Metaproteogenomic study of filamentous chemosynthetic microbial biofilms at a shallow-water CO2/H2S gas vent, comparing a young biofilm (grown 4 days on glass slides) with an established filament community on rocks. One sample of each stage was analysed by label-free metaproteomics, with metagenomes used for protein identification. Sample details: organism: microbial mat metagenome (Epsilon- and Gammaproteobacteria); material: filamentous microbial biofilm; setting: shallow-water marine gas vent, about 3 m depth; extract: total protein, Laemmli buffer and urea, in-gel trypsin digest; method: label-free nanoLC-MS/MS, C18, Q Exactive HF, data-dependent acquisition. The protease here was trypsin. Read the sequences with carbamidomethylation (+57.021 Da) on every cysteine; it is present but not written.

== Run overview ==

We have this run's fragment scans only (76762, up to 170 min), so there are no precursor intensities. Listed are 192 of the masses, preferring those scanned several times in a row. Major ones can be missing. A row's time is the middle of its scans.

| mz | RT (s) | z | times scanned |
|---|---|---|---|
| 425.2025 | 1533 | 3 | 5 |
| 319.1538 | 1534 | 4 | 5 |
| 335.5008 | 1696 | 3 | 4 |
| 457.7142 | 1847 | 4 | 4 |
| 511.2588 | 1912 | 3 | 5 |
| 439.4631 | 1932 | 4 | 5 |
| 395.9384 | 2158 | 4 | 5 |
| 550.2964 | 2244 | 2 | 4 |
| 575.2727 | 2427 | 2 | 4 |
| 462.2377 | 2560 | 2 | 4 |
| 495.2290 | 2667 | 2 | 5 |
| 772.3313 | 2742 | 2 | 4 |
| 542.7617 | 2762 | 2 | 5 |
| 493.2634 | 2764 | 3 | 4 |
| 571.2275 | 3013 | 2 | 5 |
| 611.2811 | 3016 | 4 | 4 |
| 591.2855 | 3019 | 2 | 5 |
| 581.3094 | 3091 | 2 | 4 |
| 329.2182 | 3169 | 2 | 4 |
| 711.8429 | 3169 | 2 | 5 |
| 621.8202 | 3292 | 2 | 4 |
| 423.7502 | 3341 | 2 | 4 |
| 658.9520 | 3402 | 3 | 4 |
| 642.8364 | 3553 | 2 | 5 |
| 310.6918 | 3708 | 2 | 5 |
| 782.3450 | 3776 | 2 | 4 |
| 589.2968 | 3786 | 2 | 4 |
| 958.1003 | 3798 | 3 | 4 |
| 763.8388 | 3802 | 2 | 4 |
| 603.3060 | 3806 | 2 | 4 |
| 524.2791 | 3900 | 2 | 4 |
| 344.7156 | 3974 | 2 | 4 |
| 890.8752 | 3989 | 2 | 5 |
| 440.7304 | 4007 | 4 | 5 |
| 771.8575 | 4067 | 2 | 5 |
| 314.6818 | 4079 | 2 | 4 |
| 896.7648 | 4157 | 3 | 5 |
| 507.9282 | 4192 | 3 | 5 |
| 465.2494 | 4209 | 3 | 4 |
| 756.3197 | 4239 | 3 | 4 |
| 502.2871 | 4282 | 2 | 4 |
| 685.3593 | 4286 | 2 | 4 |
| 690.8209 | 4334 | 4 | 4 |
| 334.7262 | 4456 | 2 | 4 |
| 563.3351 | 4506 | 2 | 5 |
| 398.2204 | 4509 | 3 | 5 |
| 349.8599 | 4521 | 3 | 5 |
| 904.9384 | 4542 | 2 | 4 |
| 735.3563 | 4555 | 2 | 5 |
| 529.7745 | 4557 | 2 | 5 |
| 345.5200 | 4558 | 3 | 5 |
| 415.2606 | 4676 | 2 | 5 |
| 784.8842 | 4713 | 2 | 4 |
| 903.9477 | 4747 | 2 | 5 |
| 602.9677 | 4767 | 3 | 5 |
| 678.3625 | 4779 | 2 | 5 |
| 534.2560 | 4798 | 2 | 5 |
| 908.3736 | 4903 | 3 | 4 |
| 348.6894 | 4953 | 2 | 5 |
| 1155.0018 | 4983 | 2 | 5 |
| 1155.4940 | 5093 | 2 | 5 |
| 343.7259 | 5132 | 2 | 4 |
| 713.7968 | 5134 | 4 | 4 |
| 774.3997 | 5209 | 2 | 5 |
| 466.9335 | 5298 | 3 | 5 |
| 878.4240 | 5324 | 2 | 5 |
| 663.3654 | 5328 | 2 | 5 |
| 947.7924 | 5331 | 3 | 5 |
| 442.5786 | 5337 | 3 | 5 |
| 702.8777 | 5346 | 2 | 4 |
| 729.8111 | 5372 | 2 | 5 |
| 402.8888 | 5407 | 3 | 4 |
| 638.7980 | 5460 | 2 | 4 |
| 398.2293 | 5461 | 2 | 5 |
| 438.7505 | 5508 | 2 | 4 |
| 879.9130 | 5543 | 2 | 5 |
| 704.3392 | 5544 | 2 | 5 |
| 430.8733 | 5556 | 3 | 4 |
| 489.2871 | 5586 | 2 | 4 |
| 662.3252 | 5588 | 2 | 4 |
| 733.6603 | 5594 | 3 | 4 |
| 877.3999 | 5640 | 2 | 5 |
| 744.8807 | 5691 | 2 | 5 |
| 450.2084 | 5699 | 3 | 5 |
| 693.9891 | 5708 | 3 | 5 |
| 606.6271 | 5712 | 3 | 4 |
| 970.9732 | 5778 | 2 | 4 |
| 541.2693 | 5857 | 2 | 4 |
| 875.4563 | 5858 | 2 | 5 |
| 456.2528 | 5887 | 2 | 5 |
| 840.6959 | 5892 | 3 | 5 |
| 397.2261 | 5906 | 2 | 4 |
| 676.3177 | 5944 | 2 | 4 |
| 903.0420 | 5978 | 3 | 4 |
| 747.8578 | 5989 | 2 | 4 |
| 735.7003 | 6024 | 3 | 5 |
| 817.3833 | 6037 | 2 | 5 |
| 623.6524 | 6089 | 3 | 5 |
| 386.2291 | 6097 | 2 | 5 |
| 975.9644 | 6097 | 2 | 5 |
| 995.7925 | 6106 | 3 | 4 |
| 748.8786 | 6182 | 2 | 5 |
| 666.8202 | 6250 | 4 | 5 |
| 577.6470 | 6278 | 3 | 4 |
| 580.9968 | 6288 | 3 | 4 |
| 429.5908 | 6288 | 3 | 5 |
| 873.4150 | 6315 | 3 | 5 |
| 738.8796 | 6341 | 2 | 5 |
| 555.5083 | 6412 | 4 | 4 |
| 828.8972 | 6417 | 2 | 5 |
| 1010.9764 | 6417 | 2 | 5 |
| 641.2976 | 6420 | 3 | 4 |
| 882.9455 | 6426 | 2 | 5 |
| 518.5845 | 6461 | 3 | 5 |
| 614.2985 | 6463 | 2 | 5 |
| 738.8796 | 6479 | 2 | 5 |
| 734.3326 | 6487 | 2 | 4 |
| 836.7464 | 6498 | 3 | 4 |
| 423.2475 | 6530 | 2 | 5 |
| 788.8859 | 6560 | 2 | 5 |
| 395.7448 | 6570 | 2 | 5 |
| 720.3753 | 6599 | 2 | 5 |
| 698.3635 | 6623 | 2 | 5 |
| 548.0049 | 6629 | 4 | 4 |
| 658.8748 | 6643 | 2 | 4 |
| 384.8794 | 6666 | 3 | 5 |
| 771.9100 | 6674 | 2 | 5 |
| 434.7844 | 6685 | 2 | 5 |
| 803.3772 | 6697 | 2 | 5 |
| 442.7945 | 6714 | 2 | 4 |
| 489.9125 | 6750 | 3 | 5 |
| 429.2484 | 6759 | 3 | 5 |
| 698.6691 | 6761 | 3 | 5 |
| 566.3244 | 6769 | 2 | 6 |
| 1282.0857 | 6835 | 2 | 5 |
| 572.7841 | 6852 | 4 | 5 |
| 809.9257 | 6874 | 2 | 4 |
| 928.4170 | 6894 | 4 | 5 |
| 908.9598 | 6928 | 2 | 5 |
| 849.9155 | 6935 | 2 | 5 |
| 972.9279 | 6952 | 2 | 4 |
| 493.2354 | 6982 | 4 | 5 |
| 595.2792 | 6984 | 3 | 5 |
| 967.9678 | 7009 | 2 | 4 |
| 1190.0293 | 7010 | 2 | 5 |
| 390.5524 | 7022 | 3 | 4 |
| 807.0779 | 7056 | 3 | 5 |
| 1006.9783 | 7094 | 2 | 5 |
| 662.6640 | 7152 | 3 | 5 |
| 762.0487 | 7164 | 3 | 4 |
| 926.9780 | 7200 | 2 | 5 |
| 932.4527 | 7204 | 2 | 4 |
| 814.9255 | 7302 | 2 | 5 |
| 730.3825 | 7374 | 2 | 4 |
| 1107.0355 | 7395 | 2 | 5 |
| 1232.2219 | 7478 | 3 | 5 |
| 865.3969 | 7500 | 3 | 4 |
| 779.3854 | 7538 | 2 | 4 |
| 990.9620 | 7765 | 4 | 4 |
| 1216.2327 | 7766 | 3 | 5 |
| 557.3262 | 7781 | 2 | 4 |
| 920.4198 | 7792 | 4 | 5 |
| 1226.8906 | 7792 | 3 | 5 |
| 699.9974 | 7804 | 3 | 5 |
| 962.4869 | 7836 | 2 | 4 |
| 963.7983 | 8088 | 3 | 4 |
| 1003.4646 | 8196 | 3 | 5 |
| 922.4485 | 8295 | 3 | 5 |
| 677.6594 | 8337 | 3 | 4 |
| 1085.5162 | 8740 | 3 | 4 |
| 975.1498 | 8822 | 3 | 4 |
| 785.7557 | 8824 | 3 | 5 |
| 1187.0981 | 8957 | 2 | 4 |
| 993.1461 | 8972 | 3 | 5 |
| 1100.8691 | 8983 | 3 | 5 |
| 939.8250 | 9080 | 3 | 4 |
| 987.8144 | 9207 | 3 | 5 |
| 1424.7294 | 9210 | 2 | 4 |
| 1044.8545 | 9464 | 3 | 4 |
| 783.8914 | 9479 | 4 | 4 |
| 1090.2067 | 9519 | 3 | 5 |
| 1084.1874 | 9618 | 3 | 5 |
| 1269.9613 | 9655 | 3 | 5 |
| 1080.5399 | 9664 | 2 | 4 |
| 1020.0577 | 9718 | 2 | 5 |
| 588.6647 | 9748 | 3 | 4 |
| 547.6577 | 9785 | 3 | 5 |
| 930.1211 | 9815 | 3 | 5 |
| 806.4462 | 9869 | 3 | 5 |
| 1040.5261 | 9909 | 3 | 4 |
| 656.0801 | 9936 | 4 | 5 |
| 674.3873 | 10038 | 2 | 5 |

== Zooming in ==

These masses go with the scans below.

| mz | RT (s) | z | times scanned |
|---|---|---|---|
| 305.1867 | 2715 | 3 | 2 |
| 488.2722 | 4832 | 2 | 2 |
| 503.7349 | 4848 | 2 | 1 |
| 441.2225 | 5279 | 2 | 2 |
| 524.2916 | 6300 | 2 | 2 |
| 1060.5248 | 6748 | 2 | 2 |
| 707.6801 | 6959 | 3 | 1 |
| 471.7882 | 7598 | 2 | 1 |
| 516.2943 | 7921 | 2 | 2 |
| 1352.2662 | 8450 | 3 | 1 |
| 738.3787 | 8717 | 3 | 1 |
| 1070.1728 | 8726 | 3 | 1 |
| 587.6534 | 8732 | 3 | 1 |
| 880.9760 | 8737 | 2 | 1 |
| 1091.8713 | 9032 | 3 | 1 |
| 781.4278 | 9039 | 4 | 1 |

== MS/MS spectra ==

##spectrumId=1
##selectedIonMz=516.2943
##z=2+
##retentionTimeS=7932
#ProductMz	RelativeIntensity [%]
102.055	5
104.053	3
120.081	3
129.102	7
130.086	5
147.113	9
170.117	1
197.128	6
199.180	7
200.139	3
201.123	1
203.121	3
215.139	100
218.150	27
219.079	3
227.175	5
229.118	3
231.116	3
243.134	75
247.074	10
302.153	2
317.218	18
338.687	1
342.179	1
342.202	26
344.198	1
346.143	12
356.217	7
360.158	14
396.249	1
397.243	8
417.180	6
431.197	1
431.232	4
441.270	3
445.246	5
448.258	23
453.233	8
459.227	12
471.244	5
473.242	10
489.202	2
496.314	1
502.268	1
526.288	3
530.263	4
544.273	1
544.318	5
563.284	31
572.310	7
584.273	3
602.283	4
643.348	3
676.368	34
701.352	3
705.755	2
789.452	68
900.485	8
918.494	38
Peak annotations: 215.139 a(2) | 243.134 b(2) | 789.452 y(7) | 918.494 y(8) | 676.368 y(6) | 563.284 y(5) | 218.150 y(2) | 342.202 int. LLD | 448.258 y(4) | 317.218 y(3) | 360.158 int. LDM | 346.143 int. DMV | 459.227 int. LDMV | 247.074 int. DM | 473.242 int. LLDM | 147.113 y(1) | 900.485 y(8)-H2O | 199.180 int. LL-CO | 356.217 b(3) | 129.102 y(1)-H2O | 417.180 int. DMVA | 227.175 int. LL | 102.055 imm E | 130.086 y(1)-NH3 | 471.244 int. ELLD | 431.232 y(4)-NH3 | 203.121 int. MV-CO | 231.116 int. MV | 219.079 int. DM-CO | 200.139 y(2)-H2O | 229.118 int. LD | 104.053 imm M | 302.153 int. MVA | 338.687 y(6)^2 | 201.123 y(2)-NH3
Candidates, best first: {"IELLDMVAK": 0.99}

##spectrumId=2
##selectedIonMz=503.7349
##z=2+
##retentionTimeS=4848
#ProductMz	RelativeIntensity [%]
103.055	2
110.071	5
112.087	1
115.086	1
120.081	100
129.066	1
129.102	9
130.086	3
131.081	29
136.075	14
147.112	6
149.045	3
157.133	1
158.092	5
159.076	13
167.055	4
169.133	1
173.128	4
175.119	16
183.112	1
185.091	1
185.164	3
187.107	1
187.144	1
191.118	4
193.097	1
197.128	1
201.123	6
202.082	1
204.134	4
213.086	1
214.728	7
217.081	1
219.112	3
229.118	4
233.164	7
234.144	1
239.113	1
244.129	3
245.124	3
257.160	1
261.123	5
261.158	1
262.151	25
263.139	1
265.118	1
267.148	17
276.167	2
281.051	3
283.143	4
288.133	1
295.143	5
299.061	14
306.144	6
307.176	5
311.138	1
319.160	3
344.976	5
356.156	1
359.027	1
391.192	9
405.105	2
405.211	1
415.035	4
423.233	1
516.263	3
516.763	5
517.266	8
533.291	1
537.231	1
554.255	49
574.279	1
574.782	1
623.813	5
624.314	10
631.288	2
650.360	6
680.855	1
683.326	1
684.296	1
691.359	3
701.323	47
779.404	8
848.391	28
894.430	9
Peak annotations: 120.081 imm F | 554.255 y(4) | 701.323 y(5) | 131.081 a(2) | 848.391 y(6) | 262.151 y(2) | 267.148 int. FF-CO | 175.119 y(1) | 136.075 imm Y | 159.076 b(2) | 391.192 y(3) | 306.144 b(3) | 158.092 y(1)-NH3 | 295.143 int. FF | 191.118 int. AF-CO | 283.143 int. FY-CO | 245.124 y(2)-NH3 | 219.112 int. AF | 311.138 int. FY | 684.296 y(5)-NH3 | 112.087 imm R-NH3 | 288.133 b(3)-H2O | 537.231 y(4)-NH3 | 217.081 int. ES
Candidates, best first: {"SAFFYESR": 0.95}

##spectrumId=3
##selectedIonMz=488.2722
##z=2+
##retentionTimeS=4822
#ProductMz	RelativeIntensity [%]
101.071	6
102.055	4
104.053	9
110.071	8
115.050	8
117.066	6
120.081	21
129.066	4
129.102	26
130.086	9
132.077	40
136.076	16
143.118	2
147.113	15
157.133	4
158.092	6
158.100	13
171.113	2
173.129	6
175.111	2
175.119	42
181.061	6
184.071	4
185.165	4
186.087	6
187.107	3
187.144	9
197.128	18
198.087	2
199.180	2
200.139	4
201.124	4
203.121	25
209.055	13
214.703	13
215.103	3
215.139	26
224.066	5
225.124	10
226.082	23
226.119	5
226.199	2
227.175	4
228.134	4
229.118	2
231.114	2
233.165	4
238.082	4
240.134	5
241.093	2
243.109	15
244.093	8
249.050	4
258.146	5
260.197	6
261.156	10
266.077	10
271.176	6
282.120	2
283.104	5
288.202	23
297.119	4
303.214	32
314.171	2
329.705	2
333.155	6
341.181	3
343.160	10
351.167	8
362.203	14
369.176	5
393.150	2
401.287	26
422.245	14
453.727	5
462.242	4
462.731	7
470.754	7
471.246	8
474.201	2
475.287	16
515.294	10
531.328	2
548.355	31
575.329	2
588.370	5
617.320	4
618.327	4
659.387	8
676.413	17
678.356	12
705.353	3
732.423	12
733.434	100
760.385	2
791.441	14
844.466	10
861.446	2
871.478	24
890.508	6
Peak annotations: 733.434 y(6) | 175.119 y(1) | 548.355 y(4) | 401.287 y(3) | 288.202 y(2) | 226.082 b(2)-NH3 | 120.081 imm F | 676.413 y(5) | 243.109 b(2) | 844.466 y(7)-NH3 | 659.387 y(5)-NH3 | 101.071 imm Q | 333.155 int. GQF | 271.176 y(2)-NH3 | 158.092 y(1)-NH3 | 283.104 b(3)-NH3 | 531.328 y(4)-NH3 | 282.120 b(3)-H2O
Candidates, best first: {"NQGQFLLR": 0.99}

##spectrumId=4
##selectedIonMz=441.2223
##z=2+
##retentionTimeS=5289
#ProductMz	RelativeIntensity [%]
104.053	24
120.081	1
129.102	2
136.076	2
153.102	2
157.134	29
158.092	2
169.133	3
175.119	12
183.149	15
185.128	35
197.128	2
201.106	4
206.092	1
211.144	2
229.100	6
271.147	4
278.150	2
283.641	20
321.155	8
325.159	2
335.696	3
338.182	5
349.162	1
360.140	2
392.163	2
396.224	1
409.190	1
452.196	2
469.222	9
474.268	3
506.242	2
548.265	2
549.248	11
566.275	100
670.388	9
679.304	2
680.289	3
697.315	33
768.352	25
Peak annotations: 566.275 y(4) | 185.128 b(2) | 697.315 y(5) | 157.134 a(2) | 768.352 y(6) | 104.053 imm M | 283.641 y(4)^2 | 175.119 y(1) | 549.248 y(4)-NH3 | 469.222 y(3) | 321.155 y(2)-NH3 | 229.100 int. MP | 338.182 y(2) | 201.106 int. MP-CO | 680.289 y(5)-NH3 | 136.076 imm Y | 158.092 y(1)-NH3 | 392.163 int. PMY | 452.196 y(3)-NH3 | 548.265 y(4)-H2O | 360.140 int. MPM | 349.162 y(5)^2
Candidates, best first: {"LAMPMYR": 0.98}

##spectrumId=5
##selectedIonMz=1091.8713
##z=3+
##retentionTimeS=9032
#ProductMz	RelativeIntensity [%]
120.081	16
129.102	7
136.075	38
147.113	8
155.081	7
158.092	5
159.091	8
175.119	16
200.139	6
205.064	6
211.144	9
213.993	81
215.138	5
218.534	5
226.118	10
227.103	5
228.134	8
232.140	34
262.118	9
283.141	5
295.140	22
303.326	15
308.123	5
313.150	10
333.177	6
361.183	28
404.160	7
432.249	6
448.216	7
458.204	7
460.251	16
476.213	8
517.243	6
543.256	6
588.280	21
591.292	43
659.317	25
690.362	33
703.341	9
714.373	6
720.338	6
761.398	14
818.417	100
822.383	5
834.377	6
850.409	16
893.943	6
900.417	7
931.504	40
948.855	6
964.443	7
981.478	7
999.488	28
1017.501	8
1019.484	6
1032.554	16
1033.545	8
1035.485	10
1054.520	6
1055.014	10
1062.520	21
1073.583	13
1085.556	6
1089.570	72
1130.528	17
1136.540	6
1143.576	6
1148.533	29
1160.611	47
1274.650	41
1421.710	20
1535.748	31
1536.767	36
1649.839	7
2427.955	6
Peak annotations: 818.417 y(8) | 1089.570 y(11) | 1160.611 y(12) | 591.292 y(5) | 1274.650 y(13) | 931.504 y(9) | 136.075 imm Y | 232.140 y(2) | 690.362 y(6) | 1535.748 y(15) | 1148.533 b(12) | 361.183 y(3) | 999.488 b(11)-H2O | 659.317 b(7) | 588.280 b(6) | 1062.520 y(21)^2 | 1421.710 y(14) | 1130.528 b(12)-H2O | 120.081 imm F | 175.119 y(1) | 460.251 y(4) | 1032.554 y(10) | 761.398 y(7) | 313.150 int. PGAS | 226.118 int. PGA | 262.118 int. NF | 476.213 int. PGASY | 228.134 int. IN | 1017.501 b(11) | 404.160 b(4) | 900.417 b(10)-H2O | 155.081 int. PG | 517.243 b(5) | 205.064 b(2) | 1143.576 y(12)-NH3 | 200.139 int. IN-CO | 215.138 int. TL | 158.092 y(1)-NH3
Candidates, best first: {"M(ox)GAQLAAGTTVMPGASYINFNAGTLGAVMVEGR with an M+2 precursor": 0.98}

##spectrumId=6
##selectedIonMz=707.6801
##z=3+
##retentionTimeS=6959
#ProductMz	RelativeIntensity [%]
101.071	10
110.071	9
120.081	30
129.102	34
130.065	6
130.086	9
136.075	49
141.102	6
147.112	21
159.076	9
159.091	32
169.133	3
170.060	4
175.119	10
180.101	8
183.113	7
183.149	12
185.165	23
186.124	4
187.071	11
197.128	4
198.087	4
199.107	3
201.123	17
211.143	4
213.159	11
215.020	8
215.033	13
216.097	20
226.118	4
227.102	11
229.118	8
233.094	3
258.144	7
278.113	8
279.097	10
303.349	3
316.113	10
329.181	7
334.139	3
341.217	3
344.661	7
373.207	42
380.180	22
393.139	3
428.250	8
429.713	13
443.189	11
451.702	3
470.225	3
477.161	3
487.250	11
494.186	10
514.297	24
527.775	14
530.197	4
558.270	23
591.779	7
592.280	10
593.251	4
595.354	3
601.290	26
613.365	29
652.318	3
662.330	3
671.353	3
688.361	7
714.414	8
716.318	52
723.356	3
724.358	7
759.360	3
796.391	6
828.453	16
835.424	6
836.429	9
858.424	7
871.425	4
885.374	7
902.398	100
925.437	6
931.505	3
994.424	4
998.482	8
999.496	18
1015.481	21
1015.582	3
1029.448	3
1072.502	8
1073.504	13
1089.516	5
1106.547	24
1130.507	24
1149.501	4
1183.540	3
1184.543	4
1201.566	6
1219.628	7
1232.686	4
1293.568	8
Peak annotations: 902.398 y(7) | 716.318 y(6) | 136.075 imm Y | 373.207 y(3) | 129.102 y(1)-H2O | 159.091 imm W | 613.365 b(7) | 601.290 y(5) | 514.297 b(6) | 1106.547 b(11) | 1130.507 y(9) | 185.165 int. LV-CO | 1015.481 y(8) | 147.112 y(1) | 216.097 int. TN | 201.123 int. VT | 828.453 b(9) | 213.159 int. LV | 443.189 y(7)-NH3^2 | 227.102 int. PE | 487.250 y(4) | 279.097 int. YD | 494.186 int. TNYD | 130.086 y(1)-NH3 | 159.076 int. SA | 1293.568 y(10) | 278.113 int. NY | 428.250 int. LVTN | 714.414 b(8) | 229.118 int. DI | 183.113 int. VT-H2O | 885.374 y(7)-NH3 | 258.144 y(2)-H2O | 1219.628 b(12) | 329.181 int. GSAL | 1089.516 b(11)-NH3 | 186.124 b(2) | 226.118 b(3)-NH3 | 198.087 int. TN-H2O | 530.197 int. WN(deam)NN | 199.107 int. PE-CO | 393.139 int. NYD | 470.225 y(4)-NH3 | 451.702 y(7)^2 | 595.354 b(7)-H2O
Candidates, best first: {"GKGSALVTNYDIWN(deam)NNPEK": 0.90, "GKGSALVTNYDIWNN(deam)NPEK": 0.05}

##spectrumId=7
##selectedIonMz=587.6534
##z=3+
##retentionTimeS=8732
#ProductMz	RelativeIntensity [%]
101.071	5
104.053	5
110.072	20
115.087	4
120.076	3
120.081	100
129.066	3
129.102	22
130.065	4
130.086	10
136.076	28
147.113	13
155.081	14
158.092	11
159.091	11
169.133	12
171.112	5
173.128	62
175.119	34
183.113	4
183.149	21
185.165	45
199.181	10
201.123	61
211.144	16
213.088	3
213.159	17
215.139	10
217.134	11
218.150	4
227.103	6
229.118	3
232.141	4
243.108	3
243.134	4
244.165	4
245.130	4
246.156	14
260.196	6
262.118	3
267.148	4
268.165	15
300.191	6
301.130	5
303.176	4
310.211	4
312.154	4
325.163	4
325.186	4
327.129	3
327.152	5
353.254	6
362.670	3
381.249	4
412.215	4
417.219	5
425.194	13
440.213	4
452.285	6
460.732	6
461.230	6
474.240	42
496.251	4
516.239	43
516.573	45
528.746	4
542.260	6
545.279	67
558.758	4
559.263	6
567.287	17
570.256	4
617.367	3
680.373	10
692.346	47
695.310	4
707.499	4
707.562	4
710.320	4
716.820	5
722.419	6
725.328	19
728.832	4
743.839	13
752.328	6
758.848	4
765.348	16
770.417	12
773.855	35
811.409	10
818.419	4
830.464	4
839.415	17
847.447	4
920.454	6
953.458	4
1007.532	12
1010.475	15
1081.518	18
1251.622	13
Peak annotations: 120.081 imm F | 545.279 y(5) | 173.128 a(2) | 201.123 b(2) | 692.346 y(6) | 474.240 y(4) | 175.119 y(1) | 183.149 int. PL-CO | 1081.518 y(10) | 839.415 y(7) | 211.144 int. PL | 1010.475 y(9) | 268.165 int. PLG | 1251.622 y(12) | 158.092 y(1)-NH3 | 452.285 int. PLGLA | 300.191 b(3) | 417.219 y(3) | 101.071 imm Q | 171.112 int. LG | 303.176 y(2) | 381.249 int. PLGL | 183.113 b(2)-H2O | 953.458 y(8) | 310.211 int. VPL | 243.108 int. NQ | 129.066 int. AG | 262.118 int. NF
Candidates, best first: {"TVVPLGLAGNFFAGNQR": 0.99}

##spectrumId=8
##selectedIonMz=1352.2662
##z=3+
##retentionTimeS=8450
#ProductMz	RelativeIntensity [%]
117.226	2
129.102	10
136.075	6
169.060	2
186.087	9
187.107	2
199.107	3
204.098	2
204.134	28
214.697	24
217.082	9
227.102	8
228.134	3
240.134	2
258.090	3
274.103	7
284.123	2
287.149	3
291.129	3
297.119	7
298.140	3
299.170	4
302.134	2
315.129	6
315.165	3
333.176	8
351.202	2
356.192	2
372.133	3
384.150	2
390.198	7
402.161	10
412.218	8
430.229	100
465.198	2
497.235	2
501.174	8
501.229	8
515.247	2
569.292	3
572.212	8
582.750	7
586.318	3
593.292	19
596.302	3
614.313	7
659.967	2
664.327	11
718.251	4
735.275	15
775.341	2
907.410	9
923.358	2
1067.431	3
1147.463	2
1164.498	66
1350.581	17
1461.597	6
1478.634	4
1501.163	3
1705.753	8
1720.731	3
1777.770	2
Peak annotations: 430.229 y(4) | 1164.498 y(10) | 204.134 y(2) | 593.292 y(5) | 1350.581 y(11) | 735.275 int. PCNEAY | 664.327 y(6) | 129.102 y(1)-H2O | 402.161 int. SEGQ | 907.410 y(8) | 186.087 int. GQ | 217.082 int. SE | 572.212 int. PCNEA | 227.102 int. PE | 412.218 y(4)-H2O | 333.176 y(3) | 501.229 b(5) | 501.174 int. PCNE | 1705.753 y(15) | 582.750 y(10)^2 | 614.313 b(6) | 297.119 int. EGQ-H2O | 274.103 int. SEG | 136.075 imm Y | 315.129 int. EGQ | 1461.597 y(12)-NH3 | 1478.634 y(12) | 299.170 int. GQL | 258.090 int. PC | 298.140 b(3)-H2O | 228.134 int. LGG | 596.302 b(6)-H2O | 586.318 a(6) | 372.133 int. PCN | 315.165 y(3)-H2O | 199.107 int. PE-CO | 284.123 int. PEG | 1147.463 y(10)-NH3 | 187.107 b(2) | 356.192 int. GGIQ
Candidates, best first: {"VSEGQLCDYSGMDYEKIEELGGIQWPCNEAYPEGK with an M+3 precursor": 0.90}

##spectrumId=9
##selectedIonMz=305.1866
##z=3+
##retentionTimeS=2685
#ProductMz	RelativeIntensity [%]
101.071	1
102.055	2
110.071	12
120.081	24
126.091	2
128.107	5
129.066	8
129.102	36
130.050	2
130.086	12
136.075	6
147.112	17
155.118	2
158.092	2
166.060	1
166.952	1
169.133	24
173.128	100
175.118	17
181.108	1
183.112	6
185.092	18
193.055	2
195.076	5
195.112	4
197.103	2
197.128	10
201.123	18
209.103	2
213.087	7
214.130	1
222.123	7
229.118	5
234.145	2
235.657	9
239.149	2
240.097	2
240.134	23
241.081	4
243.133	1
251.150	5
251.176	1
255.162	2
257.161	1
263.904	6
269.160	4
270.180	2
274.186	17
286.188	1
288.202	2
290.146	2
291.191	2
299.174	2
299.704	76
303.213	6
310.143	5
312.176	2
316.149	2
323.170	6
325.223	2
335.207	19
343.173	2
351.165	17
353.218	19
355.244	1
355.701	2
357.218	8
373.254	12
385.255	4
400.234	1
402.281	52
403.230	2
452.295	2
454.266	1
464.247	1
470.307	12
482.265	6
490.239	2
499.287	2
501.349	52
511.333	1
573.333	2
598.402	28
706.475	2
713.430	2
Peak annotations: 173.128 a(2) | 299.704 y(5)^2 | 402.281 y(3) | 501.349 y(4) | 129.102 y(1)-H2O | 598.402 y(5) | 169.133 int. PV-CO | 201.123 b(2) | 185.092 int. DP-CO | 147.112 y(1) | 130.086 y(1)-NH3 | 197.128 int. PV | 357.218 y(6)^2 | 213.087 int. DP | 183.112 b(2)-H2O | 303.213 y(2) | 229.118 int. LD | 385.255 y(3)-NH3 | 316.149 b(3) | 713.430 y(6) | 452.295 int. PVVR | 291.191 y(5)-NH3^2 | 286.188 y(2)-NH3 | 355.244 int. VVR | 251.176 y(4)^2
Candidates, best first: {"SLDPVVRK": 0.99}

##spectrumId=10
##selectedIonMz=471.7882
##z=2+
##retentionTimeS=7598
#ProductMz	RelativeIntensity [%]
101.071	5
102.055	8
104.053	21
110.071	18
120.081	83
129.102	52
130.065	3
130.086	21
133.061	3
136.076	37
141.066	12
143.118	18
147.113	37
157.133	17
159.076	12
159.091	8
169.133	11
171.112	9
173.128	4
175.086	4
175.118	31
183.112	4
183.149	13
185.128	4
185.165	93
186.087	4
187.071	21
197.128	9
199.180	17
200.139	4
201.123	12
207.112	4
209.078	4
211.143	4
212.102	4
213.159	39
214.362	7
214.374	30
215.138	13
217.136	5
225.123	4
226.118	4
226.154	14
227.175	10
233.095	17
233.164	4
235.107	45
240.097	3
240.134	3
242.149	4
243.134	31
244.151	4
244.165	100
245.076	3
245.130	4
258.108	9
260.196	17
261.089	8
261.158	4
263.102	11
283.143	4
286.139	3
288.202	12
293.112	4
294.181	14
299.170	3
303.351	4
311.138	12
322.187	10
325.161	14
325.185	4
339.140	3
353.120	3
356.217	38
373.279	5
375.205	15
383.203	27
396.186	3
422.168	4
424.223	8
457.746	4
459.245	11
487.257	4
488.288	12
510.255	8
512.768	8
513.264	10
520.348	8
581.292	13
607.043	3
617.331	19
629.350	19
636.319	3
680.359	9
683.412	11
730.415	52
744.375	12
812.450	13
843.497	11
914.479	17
Peak annotations: 244.165 y(2) | 185.165 a(2) | 730.415 y(6) | 129.102 y(1)-H2O | 213.159 b(2) | 356.217 int. LLE | 147.113 y(1) | 104.053 imm M | 130.086 y(1)-NH3 | 617.331 y(5) | 375.205 y(3) | 226.154 y(2)-H2O | 488.288 y(4) | 843.497 y(7) | 102.055 imm E | 487.257 int. LELM
Candidates, best first: {"VLLELMPK": 0.98}
Probably co-isolated: ADALQGLDGLHFR [z=3] - 175.118 y(1) | 187.071 b(2) | 258.108 b(3) | 322.187 y(2) | 459.245 y(3) | 629.350 y(5) | 744.375 y(6) | 914.479 y(8)

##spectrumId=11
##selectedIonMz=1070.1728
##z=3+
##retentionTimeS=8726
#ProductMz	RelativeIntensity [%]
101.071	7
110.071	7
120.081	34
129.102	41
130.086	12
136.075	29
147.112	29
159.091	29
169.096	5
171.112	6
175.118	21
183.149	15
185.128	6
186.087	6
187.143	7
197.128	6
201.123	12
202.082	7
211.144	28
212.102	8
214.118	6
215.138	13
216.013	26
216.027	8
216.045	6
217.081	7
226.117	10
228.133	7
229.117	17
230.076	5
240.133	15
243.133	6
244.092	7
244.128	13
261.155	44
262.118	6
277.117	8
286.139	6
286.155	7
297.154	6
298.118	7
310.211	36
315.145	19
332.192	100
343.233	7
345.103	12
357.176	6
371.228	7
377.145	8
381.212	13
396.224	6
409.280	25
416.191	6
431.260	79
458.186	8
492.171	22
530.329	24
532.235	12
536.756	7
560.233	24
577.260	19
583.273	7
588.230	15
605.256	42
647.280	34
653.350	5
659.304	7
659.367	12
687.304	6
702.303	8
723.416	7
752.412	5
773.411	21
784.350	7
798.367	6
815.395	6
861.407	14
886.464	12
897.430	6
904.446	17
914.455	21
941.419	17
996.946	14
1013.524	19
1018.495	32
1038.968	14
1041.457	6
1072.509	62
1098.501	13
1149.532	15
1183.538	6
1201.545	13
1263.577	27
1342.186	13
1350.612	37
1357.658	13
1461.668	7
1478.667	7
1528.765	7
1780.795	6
Peak annotations: 332.192 y(3) | 431.260 y(4) | 261.155 y(2) | 605.256 b(5) | 129.102 y(1)-H2O | 1350.612 y(12) | 310.211 int. PLV | 120.081 imm F | 1018.495 y(9) | 159.091 imm W | 147.112 y(1) | 211.144 int. PL | 1263.577 y(11) | 409.280 int. PLVV | 530.329 y(5) | 492.171 int. DDNF | 914.455 b(8) | 773.411 y(7) | 577.260 a(5) | 315.145 int. WQ | 1013.524 b(9) | 941.419 y(18)^2 | 904.446 y(8) | 229.117 b(2) | 588.230 b(5)-NH3 | 1149.532 y(10) | 183.149 int. PL-CO | 996.946 y(19)-NH3^2 | 1098.501 y(20)^2 | 244.128 y(2)-NH3 | 345.103 int. DDN | 659.367 y(6) | 201.123 a(2) | 886.464 a(8) | 130.086 y(1)-NH3 | 377.145 int. DNF | 458.186 b(4) | 702.303 b(6) | 286.155 int. VW | 202.082 int. SN | 101.071 imm Q | 244.092 int. NE | 1478.667 y(13) | 723.416 int. PLVVWQ | 897.430 b(8)-NH3 | 171.112 int. VA | 186.087 int. AN | 262.118 int. NF | 416.191 int. WQT | 798.367 b(7)-NH3 | 1780.795 y(17) | 815.395 b(7) | 230.076 int. DN
Candidates, best first: {"LDDNFPLVVWQTGSGTQSNMNMNEVVANK": 0.85, "IDDNFPLVVWQTGSGTQSNMNMNEVVANK": 0.10}

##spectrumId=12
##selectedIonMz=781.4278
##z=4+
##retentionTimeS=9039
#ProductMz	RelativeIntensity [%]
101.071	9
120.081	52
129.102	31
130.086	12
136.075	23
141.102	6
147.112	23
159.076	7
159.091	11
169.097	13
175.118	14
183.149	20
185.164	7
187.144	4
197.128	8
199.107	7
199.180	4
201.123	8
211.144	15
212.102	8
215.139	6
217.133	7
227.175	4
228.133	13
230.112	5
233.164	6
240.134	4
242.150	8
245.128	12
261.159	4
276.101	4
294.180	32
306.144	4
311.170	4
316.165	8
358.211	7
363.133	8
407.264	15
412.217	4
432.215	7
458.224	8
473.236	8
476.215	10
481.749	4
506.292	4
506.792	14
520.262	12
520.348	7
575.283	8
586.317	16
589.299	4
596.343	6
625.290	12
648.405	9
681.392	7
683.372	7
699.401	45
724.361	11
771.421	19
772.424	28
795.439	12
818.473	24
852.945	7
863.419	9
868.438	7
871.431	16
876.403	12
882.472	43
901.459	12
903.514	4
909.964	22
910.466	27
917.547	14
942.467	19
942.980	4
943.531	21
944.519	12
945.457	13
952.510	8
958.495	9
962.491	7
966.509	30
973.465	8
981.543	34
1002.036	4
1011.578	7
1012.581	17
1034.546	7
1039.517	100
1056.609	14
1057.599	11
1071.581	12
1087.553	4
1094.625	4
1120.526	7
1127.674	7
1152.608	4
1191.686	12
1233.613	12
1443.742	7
Peak annotations: none
Candidates, best first: not identified

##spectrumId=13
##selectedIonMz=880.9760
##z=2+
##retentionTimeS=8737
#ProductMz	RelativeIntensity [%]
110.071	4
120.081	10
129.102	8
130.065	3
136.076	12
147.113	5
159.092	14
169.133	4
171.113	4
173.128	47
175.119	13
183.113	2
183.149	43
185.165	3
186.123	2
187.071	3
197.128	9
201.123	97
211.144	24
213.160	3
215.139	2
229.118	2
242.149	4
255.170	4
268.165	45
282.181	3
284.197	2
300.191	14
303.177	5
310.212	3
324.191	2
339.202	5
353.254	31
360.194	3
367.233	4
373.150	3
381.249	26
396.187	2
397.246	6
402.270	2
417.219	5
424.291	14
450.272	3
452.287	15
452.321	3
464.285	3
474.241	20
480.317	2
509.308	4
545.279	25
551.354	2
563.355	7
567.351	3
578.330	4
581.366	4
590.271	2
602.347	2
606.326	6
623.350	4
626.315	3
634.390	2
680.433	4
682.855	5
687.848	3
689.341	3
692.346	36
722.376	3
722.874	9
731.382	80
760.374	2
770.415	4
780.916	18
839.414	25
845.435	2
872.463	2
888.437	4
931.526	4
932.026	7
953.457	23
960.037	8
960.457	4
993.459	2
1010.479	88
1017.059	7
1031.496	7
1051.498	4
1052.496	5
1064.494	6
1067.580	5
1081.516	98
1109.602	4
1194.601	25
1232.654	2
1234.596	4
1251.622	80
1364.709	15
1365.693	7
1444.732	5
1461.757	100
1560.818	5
Same neutral mass as scan 7, at another charge and at about the same time. Shared peaks include that scan's y(4), y(5), y(6), y(7), y(8), y(9), y(10) and y(12).
Peak annotations: 1461.757 y(14) | 1081.516 y(10) | 201.123 b(2) | 1010.479 y(9) | 731.382 y(14)^2 | 1251.622 y(12) | 173.128 a(2) | 268.165 int. PLG | 183.149 int. PL-CO | 692.346 y(6) | 381.249 int. PLGL | 839.414 y(7) | 1194.601 y(11) | 545.279 y(5) | 211.144 int. PL | 953.457 y(8) | 474.241 y(4) | 780.916 y(15)^2 | 452.287 int. PLGLA | 1364.709 y(13) | 300.191 b(3) | 175.119 y(1) | 120.081 imm F | 722.874 y(14)-NH3^2 | 197.128 int. VP | 1064.494 y(10)-NH3 | 397.246 b(4) | 303.177 y(2) | 682.855 y(13)^2 | 1444.732 y(14)-NH3 | 417.219 y(3) | 1560.818 y(15) | 367.233 int. VPLG | 1234.596 y(12)-NH3 | 242.149 int. GLA | 171.113 int. LG | 169.133 int. VP-CO | 509.308 int. PLGLAG | 680.433 b(7) | 310.212 int. VPL | 282.181 b(3)-H2O | 626.315 y(12)^2 | 567.351 b(6) | 284.197 int. LGL | 993.459 y(9)-NH3 | 183.113 b(2)-H2O | 872.463 parent-NH3^2
Candidates, best first: {"TVVPLGLAGNFFAGNQR": 0.99}

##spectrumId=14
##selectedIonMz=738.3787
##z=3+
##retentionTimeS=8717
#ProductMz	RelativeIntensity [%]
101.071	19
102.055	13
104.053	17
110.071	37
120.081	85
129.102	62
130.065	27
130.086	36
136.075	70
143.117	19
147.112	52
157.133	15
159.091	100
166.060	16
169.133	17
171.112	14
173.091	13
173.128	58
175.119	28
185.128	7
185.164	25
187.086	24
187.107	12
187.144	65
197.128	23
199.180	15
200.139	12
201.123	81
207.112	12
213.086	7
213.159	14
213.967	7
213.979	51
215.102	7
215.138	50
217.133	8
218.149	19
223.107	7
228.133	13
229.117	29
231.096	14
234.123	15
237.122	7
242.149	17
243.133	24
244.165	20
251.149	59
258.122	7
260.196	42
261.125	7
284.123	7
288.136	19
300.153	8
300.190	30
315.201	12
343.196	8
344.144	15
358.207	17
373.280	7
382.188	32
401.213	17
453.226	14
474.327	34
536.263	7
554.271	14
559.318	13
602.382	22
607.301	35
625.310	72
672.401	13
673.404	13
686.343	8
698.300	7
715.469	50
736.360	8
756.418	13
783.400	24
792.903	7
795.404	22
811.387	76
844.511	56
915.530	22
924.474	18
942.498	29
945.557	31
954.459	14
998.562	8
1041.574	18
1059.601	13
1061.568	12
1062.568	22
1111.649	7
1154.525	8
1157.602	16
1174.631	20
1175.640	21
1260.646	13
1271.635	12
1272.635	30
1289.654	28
Peak annotations: 159.091 imm W | 811.387 b(7) | 625.310 b(6) | 187.144 y(3)^2 | 129.102 y(1)-H2O | 251.149 b(2) | 147.112 y(1) | 260.196 y(2) | 110.071 imm H | 130.086 y(1)-NH3 | 607.301 b(6)-H2O | 382.188 b(3) | 783.400 a(7) | 244.165 y(4)^2 | 101.071 imm Q | 924.474 b(8) | 104.053 imm M | 344.144 int. LDD | 453.226 b(4) | 554.271 b(5) | 1154.525 b(10) | 373.280 y(3) | 536.263 b(5)-H2O
Candidates, best first: {"IHMATAWLDDNTDLQNLLK with an M+1 precursor": 0.95}

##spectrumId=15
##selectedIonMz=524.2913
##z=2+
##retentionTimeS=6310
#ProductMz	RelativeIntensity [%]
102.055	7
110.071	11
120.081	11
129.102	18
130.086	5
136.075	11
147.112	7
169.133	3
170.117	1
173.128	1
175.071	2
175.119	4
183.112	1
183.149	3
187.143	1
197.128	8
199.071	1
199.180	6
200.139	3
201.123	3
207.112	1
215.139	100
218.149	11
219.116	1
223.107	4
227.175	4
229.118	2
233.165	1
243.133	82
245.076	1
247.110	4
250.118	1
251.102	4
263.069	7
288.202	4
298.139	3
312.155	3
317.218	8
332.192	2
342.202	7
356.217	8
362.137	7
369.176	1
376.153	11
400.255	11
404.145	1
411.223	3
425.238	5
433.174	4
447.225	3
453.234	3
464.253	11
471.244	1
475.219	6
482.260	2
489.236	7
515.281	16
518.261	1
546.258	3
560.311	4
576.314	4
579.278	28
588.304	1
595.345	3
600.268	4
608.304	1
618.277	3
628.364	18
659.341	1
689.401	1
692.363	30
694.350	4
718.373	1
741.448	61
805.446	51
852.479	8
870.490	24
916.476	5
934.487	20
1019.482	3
Compared with scan 1, the neutral mass is about 15.99 Da heavier. The peaks in common include scan 1's b(2), b(3), y(1), y(2) and y(3). Moved by the same mass: that scan's y(4) to 464.253, y(5) to 579.278, y(6) to 692.363, y(7) to 805.446, y(8) to 934.487.
Peak annotations: 215.139 a(2) | 243.133 b(2) | 741.448 y(7)-CH4SO | 805.446 y(7) | 692.363 y(6) | 579.278 y(5) | 870.490 y(8)-CH4SO | 934.487 y(8) | 129.102 y(1)-H2O | 628.364 y(6)-CH4SO | 515.281 parent-H2O^2 | 218.149 y(2) | 376.153 int. LDM(ox) | 464.253 y(4) | 400.255 y(4)-CH4SO | 356.217 b(3) | 317.218 y(3) | 147.112 y(1) | 362.137 int. DM(ox)V | 263.069 int. DM(ox) | 342.202 int. LLD | 102.055 imm E | 489.236 int. LLDM(ox) | 199.180 int. LL-CO | 475.219 int. LDM(ox)V | 130.086 y(1)-NH3 | 916.476 y(8)-H2O | 433.174 int. DM(ox)VA | 227.175 int. LL | 247.110 int. M(ox)V | 201.123 y(2)-NH3 | 447.225 y(4)-NH3 | 200.139 y(2)-H2O | 229.118 int. LD | 471.244 int. ELLD | 219.116 int. M(ox)V-CO
Candidates, best first: {"IELLDM(ox)VAK": 0.99}

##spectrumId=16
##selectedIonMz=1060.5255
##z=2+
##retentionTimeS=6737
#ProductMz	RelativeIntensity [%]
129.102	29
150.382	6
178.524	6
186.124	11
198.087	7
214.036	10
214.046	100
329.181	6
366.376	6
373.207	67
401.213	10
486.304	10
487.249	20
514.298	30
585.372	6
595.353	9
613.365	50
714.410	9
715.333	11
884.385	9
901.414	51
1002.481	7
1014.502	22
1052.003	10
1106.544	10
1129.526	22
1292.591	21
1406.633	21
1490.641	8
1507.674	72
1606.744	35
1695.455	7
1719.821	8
Against scan 6, this peptide measures about 0.98 Da lighter. Shared peaks include scan 6's b(2), b(6), b(7), b(8), b(11), y(3) and y(4). Shifted by that mass: scan 6's y(6) to 715.333, y(7) to 901.414, y(8) to 1014.502, y(9) to 1129.526, y(10) to 1292.591.
Peak annotations: 1507.674 y(12) | 373.207 y(3) | 901.414 y(7) | 613.365 b(7) | 1606.744 y(13) | 514.298 b(6) | 129.102 y(1)-H2O | 1014.502 y(8) | 1129.526 y(9) | 1406.633 y(11) | 1292.591 y(10) | 487.249 y(4) | 186.124 b(2) | 715.333 y(6) | 401.213 b(5) | 1106.544 b(11) | 486.304 a(6) | 1052.003 parent-NH3^2 | 884.385 y(7)-NH3 | 714.410 b(8) | 595.353 b(7)-H2O | 1719.821 y(14) | 1490.641 y(12)-NH3 | 585.372 a(7) | 329.181 int. GSAL
Candidates, best first: {"GKGSALVTNYDIWNNNPEK": 0.99}

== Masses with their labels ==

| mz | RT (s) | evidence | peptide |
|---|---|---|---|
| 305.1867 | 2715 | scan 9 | SLDPVVRK |
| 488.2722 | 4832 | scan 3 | NQGQFLLR |
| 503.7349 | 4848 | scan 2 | SAFFYESR |
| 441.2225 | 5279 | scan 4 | LAMPMYR |
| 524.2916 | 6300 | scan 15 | IELLDM(ox)VAK |
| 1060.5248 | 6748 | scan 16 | GKGSALVTNYDIWNNNPEK |
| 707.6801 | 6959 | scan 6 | GKGSALVTNYDIWN(deam)NNPEK (site uncertain) |
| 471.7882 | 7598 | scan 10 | VLLELMPK |
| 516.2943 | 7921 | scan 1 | IELLDMVAK |
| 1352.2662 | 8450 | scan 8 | VSEGQLCDYSGMDYEKIEELGGIQWPCNEAYPEGK with an M+3 precursor |
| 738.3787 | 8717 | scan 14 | IHMATAWLDDNTDLQNLLK with an M+1 precursor |
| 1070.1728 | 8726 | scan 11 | LDDNFPLVVWQTGSGTQSNMNMNEVVANK |
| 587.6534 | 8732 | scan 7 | TVVPLGLAGNFFAGNQR |
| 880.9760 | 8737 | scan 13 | TVVPLGLAGNFFAGNQR |
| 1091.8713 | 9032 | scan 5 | M(ox)GAQLAAGTTVMPGASYINFNAGTLGAVMVEGR with an M+2 precursor |
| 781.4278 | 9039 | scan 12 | unknown |